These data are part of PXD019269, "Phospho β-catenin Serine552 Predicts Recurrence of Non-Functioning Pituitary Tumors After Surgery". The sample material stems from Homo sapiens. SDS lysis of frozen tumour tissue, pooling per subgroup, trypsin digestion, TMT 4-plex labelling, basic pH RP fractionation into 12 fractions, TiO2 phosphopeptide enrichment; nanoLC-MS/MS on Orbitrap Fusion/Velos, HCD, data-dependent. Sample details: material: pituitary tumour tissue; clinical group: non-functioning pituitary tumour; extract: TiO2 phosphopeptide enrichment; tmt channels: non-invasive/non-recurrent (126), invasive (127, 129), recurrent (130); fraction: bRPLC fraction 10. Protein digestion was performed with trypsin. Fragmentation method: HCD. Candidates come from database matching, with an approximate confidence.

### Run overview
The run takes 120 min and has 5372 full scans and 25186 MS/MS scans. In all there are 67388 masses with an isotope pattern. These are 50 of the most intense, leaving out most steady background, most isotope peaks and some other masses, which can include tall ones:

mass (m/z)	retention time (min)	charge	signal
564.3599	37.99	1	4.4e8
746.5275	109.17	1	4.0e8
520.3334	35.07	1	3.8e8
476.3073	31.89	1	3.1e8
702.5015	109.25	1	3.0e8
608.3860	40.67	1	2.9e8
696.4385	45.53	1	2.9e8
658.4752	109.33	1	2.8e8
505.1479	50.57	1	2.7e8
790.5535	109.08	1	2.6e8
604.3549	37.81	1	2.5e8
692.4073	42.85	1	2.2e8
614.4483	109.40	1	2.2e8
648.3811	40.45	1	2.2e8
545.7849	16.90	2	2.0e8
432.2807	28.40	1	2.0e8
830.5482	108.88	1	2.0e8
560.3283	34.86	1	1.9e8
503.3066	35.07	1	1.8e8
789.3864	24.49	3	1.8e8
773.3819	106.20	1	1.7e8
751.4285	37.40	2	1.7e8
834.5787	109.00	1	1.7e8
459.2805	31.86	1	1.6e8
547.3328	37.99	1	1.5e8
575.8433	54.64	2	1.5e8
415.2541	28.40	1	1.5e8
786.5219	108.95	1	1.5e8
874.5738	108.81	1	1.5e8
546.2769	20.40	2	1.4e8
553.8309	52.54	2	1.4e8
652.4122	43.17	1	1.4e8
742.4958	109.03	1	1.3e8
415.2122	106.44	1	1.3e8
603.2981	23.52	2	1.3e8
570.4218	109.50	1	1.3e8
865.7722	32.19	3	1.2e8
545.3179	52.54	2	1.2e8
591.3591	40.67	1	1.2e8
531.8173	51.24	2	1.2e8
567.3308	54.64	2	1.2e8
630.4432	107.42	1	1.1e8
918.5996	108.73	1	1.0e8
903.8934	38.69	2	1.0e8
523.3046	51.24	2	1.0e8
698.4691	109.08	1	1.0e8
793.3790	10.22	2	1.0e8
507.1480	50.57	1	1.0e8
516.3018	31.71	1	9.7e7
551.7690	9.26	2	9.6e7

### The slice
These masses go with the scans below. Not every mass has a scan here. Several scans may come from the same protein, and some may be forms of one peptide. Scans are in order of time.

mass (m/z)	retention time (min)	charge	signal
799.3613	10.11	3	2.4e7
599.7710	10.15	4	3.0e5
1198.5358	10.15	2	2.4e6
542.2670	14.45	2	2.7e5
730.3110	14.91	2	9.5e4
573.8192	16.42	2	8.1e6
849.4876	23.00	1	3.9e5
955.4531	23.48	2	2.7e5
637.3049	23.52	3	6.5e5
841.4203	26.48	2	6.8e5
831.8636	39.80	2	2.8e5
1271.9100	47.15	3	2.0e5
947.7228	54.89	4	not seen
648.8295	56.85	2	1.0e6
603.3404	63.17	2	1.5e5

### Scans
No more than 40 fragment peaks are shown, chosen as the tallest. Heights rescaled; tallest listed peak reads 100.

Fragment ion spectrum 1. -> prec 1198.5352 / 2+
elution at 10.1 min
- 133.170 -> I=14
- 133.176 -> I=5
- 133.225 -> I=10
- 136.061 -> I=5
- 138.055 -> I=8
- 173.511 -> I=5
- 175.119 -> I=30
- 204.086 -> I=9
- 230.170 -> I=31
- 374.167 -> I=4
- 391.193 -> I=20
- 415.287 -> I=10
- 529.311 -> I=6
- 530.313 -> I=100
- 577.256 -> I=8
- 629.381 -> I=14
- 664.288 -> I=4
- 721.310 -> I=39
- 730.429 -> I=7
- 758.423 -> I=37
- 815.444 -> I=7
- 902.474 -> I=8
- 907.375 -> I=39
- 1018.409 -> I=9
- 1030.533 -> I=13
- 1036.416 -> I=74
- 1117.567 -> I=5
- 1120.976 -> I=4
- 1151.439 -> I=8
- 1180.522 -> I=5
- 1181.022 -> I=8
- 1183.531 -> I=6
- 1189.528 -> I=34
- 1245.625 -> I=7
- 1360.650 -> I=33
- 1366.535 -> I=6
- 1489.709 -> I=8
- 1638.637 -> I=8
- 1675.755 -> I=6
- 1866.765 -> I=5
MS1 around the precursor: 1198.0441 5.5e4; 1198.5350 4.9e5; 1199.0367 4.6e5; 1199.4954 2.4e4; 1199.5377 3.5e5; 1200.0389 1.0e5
Peak identities: 175.12 [y_1 +R] | 391.19 [y_3 +SE] | 577.26 [y_5 +GE] | 664.29 [y_6 +S] | 721.31 [y_7 +G] | 907.38 [y_9 +GE] | 1036.42 [y_10 +E] | 1151.44 [y_11 +D] | 1366.54 [y_13 +SQ] | 1638.64 [y_16 +GSQ] | 1866.77 [y_18 +VE] | 415.29 [b_2 +K(+229.16)G] | 530.31 [b_3 +D] | 629.38 [b_4 +V] | 758.42 [b_5 +E] | 815.44 [b_6 +G] | 902.47 [b_7 +S] | 1030.53 [b_8 +Q] | 1117.57 [b_9 +S] | 1245.63 [b_10 +Q] | 1360.65 [b_11 +D] | 1675.76 [b_14 +EGE] | 374.17 [y_3-NH3] | 1018.41 [y_10-H2O] | 730.43 [a_5] | 1189.53 [precursor-H2O^2+] | 230.17 [whole tag]
Candidates, best first:
* K(+229.16)GDVEGSQSQDEGEGSGESER [0.99]
Protein: Structural maintenance of chromosomes protein 3 (SMC3, Q9UQE7)

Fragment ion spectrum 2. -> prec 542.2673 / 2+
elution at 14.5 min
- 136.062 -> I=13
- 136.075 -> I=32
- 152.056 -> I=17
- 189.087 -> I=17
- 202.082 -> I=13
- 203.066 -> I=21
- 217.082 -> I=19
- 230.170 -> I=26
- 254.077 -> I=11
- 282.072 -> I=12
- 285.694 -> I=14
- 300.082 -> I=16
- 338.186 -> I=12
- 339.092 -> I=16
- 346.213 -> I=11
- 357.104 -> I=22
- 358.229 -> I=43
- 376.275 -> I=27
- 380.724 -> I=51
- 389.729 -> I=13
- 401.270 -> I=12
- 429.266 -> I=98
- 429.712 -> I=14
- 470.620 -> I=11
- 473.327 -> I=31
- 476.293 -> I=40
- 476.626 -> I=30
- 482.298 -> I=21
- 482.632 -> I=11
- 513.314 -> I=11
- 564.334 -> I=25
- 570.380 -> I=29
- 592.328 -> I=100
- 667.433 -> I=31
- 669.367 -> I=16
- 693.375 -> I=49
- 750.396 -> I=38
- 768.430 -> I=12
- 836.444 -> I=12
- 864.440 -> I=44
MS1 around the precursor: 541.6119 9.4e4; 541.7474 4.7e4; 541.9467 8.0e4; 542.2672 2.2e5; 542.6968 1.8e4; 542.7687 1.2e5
Peak identities: 358.23 [b_1 +(+229.16)-Q] | 429.27 [b_2 +A] | 592.33 [b_3 +Y] | 693.38 [b_4 +T] | 750.40 [b_5 +G] | 864.44 [b_6 +N] | 202.08 [y_2-H2O] | 203.07 [y_2-NH3] | 401.27 [a_2] | 564.33 [a_3] | 836.44 [a_6] | 136.08 [immonium Y] | 230.17 [whole tag]
Candidates, best first:
* (+229.16)-QAYTGNNS [0.98]
Protein: Mitochondrial import receptor subunit TOM70 (TOMM70, O94826)

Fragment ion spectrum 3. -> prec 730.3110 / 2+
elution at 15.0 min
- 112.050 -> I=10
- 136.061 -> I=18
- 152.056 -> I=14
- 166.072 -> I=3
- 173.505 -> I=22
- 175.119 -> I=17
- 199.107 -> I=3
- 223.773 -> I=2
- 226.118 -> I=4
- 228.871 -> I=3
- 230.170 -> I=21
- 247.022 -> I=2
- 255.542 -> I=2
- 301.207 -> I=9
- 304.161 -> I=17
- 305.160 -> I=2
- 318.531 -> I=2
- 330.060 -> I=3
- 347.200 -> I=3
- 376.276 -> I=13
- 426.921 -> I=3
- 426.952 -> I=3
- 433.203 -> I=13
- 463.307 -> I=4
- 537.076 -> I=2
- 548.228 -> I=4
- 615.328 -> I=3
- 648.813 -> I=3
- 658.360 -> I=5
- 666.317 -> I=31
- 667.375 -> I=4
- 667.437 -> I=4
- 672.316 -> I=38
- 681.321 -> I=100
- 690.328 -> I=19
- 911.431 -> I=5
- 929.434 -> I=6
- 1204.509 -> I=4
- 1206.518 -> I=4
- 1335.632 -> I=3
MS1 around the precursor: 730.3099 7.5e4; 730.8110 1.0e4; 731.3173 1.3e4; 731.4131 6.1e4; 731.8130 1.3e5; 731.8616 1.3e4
Peak identities: 175.12 [y_1 +R] | 304.16 [y_2 +E] | 433.20 [y_3 +E] | 548.23 [y_4 +D] | 301.21 [b_1 +(+229.16)-A] | 658.36 [b_4 +VEE] | 929.43 [b_7-H3PO4] | 681.32 [precursor-H3PO4^2+] | 230.17 [whole tag]
Candidates, best first:
* (+229.16)-AVEESS(+79.97)DEER [0.50]
* (+229.16)-AVEES(+79.97)SDEER [0.50]
Localization is not certain.
Protein: HIRA-interacting protein 3 (HIRIP3, Q9BW71)

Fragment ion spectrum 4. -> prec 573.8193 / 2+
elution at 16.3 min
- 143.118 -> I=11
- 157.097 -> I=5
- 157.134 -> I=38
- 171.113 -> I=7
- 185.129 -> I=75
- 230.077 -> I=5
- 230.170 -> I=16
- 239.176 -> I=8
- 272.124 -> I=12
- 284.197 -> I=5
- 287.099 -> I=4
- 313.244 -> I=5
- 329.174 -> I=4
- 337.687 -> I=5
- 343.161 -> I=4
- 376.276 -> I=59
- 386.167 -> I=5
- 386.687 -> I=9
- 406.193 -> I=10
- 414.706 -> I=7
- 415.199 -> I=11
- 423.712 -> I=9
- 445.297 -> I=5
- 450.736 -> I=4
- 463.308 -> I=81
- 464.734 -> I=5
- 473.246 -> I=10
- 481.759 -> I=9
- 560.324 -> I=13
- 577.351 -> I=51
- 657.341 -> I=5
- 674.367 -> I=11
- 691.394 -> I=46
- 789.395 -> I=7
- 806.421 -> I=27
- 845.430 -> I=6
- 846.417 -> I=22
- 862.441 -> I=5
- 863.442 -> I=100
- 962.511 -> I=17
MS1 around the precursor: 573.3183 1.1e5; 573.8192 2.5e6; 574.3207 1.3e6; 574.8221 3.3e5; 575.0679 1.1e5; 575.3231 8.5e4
Peak identities: 376.28 [y_1 +K(+229.16)] | 463.31 [y_2 +S] | 577.35 [y_3 +N] | 691.39 [y_4 +N] | 806.42 [y_5 +D] | 863.44 [y_6 +G] | 962.51 [y_7 +V] | 481.76 [y_7^2+] | 185.13 [b_2 +LA] | 284.20 [b_3 +V] | 445.30 [y_2-H2O] | 560.32 [y_3-NH3] | 674.37 [y_4-NH3] | 337.69 [y_4-NH3^2+] | 789.40 [y_5-NH3] | 845.43 [y_6-H2O] | 846.42 [y_6-NH3] | 423.71 [y_6-NH3^2+] | 473.25 [y_7-NH3^2+] | 157.13 [a_2] | 143.12 [int AV-CO] | 157.10 [int VG] | 171.11 [int AV] | 230.08 [int DN] | 272.12 [int VGD] | 287.10 [int GDN] | 343.16 [int AVGD] | 386.17 [int VGDN] | 230.17 [whole tag]
Candidates, best first:
* LAVGDNNSK(+229.16) [0.99]
Protein: Ras GTPase-activating-like protein IQGAP1 (IQGAP1, P46940)

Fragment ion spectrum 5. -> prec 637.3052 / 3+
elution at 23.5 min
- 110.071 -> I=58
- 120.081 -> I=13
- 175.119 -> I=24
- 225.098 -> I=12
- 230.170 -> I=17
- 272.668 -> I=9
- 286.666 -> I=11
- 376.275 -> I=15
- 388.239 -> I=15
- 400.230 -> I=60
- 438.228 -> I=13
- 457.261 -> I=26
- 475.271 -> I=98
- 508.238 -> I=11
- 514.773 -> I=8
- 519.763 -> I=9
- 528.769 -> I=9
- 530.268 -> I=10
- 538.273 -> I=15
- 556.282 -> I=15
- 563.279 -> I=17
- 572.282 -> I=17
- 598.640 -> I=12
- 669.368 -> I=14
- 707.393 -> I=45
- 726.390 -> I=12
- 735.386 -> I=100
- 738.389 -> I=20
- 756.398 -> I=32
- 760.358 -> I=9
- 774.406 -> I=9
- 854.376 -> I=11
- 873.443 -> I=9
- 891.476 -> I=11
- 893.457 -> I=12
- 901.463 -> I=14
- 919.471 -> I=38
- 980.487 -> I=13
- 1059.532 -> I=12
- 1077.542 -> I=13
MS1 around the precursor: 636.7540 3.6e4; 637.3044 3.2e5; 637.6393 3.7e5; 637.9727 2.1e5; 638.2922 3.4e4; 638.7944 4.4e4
Peak identities: 175.12 [y_1 +R] | 400.23 [y_3 +PQ] | 854.38 [y_7] | 388.24 [b_2 +(+229.16)-SA] | 475.27 [b_3 +S] | 735.39 [b_5 +PY] | 919.47 [b_7 +PS] | 528.77 [b_8^2+ +H] | 572.28 [b_9^2+ +S] | 556.28 [y_5-H3PO4] | 669.37 [y_6-H3PO4] | 756.40 [y_7-H3PO4] | 893.46 [y_8-H3PO4] | 980.49 [y_9-H3PO4] | 1077.54 [y_10-H3PO4] | 457.26 [b_3-H2O] | 901.46 [b_7-H2O] | 519.76 [b_8-H2O^2+] | 563.28 [b_9-H2O^2+] | 707.39 [a_5] | 891.48 [a_7] | 225.10 [int SH] | 110.07 [immonium H] | 230.17 [whole tag]
Candidates, best first:
* (+229.16)-SASPYPSHSLSS(+79.97)PQR [0.90]
* (+229.16)-SASPYPSHSLS(+79.97)SPQR [0.05]
Localization is not certain.
Protein: Zinc finger CCCH domain-containing protein 13 (ZC3H13, Q5T200)

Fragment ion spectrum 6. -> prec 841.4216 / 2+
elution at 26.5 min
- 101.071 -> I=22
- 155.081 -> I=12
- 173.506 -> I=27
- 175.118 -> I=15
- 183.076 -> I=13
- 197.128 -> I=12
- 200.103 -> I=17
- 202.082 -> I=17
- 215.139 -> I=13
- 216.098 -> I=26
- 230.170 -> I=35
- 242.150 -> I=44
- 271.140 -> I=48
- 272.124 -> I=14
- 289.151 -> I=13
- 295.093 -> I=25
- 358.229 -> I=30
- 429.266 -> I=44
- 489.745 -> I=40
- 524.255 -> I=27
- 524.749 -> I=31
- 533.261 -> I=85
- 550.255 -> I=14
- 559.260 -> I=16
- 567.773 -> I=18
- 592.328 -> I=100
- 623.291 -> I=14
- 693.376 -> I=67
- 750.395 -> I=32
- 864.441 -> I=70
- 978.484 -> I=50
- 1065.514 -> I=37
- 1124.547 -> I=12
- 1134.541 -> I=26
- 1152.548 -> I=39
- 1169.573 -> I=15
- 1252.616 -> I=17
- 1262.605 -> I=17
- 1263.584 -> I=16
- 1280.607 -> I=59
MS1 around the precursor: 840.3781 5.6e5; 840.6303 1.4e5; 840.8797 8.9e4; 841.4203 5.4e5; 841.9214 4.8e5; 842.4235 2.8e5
Compared with scan 2, this peptide measures about 598.31 Da heavier. Shared peaks include that scan's b_1, b_2, b_3, b_4, b_5 and b_6.
Peak identities: 289.15 [y_3 +QAA] | 358.23 [b_1 +(+229.16)-Q] | 429.27 [b_2 +A] | 592.33 [b_3 +Y] | 693.38 [b_4 +T] | 750.40 [b_5 +G] | 864.44 [b_6 +N] | 978.48 [b_7 +N] | 1065.51 [b_8 +S] | 1152.55 [b_9 +S] | 1280.61 [b_10 +Q] | 271.14 [y_3-H2O] | 272.12 [y_3-NH3] | 1134.54 [b_9-H2O] | 1262.61 [b_10-H2O] | 1263.58 [b_10-NH3] | 1124.55 [a_9] | 1252.62 [a_10] | 200.10 [int QA] | 202.08 [int NS] | 216.10 [int SQ] | 242.15 [int QI] | 101.07 [immonium Q] | 230.17 [whole tag]
Candidates, best first:
* (+229.16)-QAYTGNNSSQIQAA [0.99]
Protein: Mitochondrial import receptor subunit TOM70 (TOMM70, O94826)

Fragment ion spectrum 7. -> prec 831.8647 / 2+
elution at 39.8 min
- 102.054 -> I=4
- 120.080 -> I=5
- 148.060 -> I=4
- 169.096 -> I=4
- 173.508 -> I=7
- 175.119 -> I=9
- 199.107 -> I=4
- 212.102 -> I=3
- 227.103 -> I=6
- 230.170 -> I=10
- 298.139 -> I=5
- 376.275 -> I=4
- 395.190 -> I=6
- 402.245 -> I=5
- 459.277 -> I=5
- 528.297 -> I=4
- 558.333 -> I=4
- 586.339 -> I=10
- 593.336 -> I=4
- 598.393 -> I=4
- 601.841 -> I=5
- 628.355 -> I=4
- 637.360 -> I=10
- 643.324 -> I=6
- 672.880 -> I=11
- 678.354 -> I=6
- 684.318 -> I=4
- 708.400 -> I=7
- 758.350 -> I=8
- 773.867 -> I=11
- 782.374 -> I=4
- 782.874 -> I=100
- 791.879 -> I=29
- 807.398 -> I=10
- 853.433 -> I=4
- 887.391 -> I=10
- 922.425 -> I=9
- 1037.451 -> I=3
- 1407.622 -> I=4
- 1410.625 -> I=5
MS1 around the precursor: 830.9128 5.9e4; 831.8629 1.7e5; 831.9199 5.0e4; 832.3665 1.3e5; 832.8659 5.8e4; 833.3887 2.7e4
Peak identities: 175.12 [y_1 +R] | 402.25 [y_3 +NL] | 678.35 [y_5 +FE] | 807.40 [y_6 +E] | 922.43 [y_7 +D] | 1037.45 [y_8 +D] | 459.28 [b_3 +(+229.16)-GTA] | 528.30 [b_4-H3PO4] | 643.32 [b_5-H3PO4] | 758.35 [b_6-H3PO4] | 887.39 [b_7-H3PO4] | 782.87 [precursor-H3PO4^2+] | 102.05 [immonium E] | 120.08 [immonium F] | 230.17 [whole tag]
Candidates, best first:
* (+229.16)-GTAS(+79.97)DDEFENLR [0.98]
Protein: E3 ubiquitin-protein ligase HUWE1 (HUWE1, Q7Z6Z7)

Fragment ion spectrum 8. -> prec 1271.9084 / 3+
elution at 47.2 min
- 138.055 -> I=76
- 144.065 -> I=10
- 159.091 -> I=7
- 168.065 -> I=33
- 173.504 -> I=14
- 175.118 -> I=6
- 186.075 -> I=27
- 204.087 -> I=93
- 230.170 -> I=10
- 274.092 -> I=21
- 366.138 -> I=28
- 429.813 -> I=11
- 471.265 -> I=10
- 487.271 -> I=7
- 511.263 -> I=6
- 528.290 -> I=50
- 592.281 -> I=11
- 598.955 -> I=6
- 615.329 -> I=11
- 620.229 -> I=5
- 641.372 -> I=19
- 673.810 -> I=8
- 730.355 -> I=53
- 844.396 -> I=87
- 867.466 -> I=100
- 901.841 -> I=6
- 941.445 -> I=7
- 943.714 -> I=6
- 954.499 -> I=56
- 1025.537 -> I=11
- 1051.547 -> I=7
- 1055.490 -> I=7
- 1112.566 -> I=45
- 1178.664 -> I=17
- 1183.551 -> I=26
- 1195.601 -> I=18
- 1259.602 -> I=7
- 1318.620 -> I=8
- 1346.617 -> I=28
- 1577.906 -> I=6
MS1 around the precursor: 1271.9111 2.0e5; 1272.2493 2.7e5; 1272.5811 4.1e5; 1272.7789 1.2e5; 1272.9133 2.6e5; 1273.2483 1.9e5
Peak identities: 175.12 [y_1 +R] | 471.27 [y_4 +PAQ] | 528.29 [y_5 +G] | 641.37 [y_6 +L] | 867.47 [y_8 +PE] | 954.50 [y_9 +S] | 1025.54 [y_10 +A] | 1112.57 [y_11 +S] | 1259.60 [y_12 +M(+15.99)] | 487.27 [b_3 +(+229.16)-GAE] | 615.33 [b_4 +Q] | 730.36 [b_5 +D] | 844.40 [b_6 +N] | 941.45 [b_7 +P] | 1055.49 [b_8 +N] | 1183.55 [b_9 +Q] | 1346.62 [b_10 +Y] | 511.26 [y_5-NH3] | 1195.60 [y_12-CH4SO] | 1318.62 [a_10] | 159.09 [immonium W] | 230.17 [whole tag]
Candidates, best first:
* (+229.16)-GAEQDNPNQYSWGENYAGSSGLM(+15.99)SASPELGPAQR [0.98]
Protein: 4'-phosphopantetheine phosphatase (PANK4, Q9NVE7)

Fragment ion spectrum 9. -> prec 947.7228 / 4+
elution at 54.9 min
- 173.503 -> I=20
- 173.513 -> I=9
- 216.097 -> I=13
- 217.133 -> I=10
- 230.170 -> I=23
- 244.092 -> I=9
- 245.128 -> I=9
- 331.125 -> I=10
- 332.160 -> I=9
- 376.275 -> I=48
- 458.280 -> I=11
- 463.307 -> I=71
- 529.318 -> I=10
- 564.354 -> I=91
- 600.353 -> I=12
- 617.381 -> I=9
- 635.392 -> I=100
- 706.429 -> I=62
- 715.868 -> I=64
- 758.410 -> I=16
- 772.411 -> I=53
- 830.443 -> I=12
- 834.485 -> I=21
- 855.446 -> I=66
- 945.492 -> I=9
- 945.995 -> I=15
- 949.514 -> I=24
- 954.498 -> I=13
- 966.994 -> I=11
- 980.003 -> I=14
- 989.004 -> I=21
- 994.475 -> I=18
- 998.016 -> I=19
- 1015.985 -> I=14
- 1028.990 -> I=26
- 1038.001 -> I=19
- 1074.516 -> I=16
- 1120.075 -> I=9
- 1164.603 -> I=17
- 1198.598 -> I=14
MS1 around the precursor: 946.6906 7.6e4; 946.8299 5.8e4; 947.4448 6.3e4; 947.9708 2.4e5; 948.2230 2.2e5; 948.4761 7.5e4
Peak identities: 376.28 [y_1 +K(+229.16)] | 463.31 [y_2 +S] | 564.35 [y_3 +T] | 635.39 [y_4 +A] | 706.43 [y_5 +A] | 834.49 [y_6 +Q] | 949.51 [y_7 +D] | 1164.60 [y_9 +SQ] | 458.28 [b_2 +(+229.16)-EV] | 529.32 [b_3 +A] | 600.35 [b_4 +A] | 830.44 [b_6 +TE] | 1074.52 [b_8 +ED] | 715.87 [b_11^2+ +VTR] | 772.41 [b_12^2+ +L] | 617.38 [y_4-H2O] | 855.45 [b_14-H3PO4^2+] | 954.50 [b_16-H3PO4^2+] | 994.48 [b_16-H2O^2+] | 998.02 [b_17-H3PO4^2+] | 1038.00 [b_17-H2O^2+] | 1120.08 [b_19-H3PO4^2+] | 216.10 [int SQ] | 217.13 [int PF-CO] | 244.09 [int QD] | 245.13 [int PF] | 331.13 [int SQD] | 332.16 [int SPF] | 230.17 [whole tag]
Candidates, best first:
* (+229.16)-EVAATEEDVTRLPS(+79.97)PTSPFSSLSQDQAATSK(+229.16) [0.95]
Protein: LIM domain only protein 7 (LMO7, Q8WWI1)

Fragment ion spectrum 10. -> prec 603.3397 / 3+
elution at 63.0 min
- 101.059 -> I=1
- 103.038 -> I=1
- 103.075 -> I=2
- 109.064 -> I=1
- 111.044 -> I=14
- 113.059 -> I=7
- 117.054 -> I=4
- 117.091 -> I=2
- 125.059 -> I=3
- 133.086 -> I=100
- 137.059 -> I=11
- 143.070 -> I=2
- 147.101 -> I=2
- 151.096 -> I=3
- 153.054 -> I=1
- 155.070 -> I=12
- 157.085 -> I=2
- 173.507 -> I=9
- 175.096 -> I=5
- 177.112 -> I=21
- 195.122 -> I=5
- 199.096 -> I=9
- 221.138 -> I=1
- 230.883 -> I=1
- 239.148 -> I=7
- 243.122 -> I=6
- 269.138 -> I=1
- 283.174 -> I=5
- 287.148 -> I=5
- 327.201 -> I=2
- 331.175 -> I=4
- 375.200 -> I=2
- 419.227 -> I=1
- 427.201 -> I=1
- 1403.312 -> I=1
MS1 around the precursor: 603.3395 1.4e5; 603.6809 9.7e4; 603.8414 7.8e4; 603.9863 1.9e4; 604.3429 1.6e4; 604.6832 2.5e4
Peak identities: none made
Candidates, best first: no confident match

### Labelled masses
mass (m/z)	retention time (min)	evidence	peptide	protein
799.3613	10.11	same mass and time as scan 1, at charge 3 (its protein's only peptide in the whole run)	K(+229.16)GDVEGSQSQDEGEGSGESER	SMC3 (rests on one peptide)
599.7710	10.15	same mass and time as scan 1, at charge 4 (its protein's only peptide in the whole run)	K(+229.16)GDVEGSQSQDEGEGSGESER	SMC3 (rests on one peptide)
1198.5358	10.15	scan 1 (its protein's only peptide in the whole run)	K(+229.16)GDVEGSQSQDEGEGSGESER	SMC3 (rests on one peptide)
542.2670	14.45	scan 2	(+229.16)-QAYTGNNS	TOMM70
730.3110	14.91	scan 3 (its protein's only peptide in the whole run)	(+229.16)-AVEESS(+79.97)DEER (site uncertain)	HIRIP3 (rests on one peptide)
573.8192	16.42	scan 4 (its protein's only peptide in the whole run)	LAVGDNNSK(+229.16)	IQGAP1 (rests on one peptide)
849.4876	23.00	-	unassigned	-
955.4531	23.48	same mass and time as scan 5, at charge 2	(+229.16)-SASPYPSHSLSS(+79.97)PQR (site uncertain)	ZC3H13
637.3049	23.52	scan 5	(+229.16)-SASPYPSHSLSS(+79.97)PQR (site uncertain)	ZC3H13
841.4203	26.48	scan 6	(+229.16)-QAYTGNNSSQIQAA	TOMM70
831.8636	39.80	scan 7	(+229.16)-GTAS(+79.97)DDEFENLR	HUWE1
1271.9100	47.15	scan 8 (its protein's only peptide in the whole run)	(+229.16)-GAEQDNPNQYSWGENYAGSSGLM(+15.99)SASPELGPAQR	PANK4 (rests on one peptide)
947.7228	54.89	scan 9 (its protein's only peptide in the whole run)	(+229.16)-EVAATEEDVTRLPS(+79.97)PTSPFSSLSQDQAATSK(+229.16)	LMO7 (rests on one peptide)
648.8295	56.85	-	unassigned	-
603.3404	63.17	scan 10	unassigned	-

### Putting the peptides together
- Scans 2 and 6: 2 peptides of Mitochondrial import receptor subunit TOM70 (TOMM70, O94826). These scans cover residues 448-461 of its 608 residues.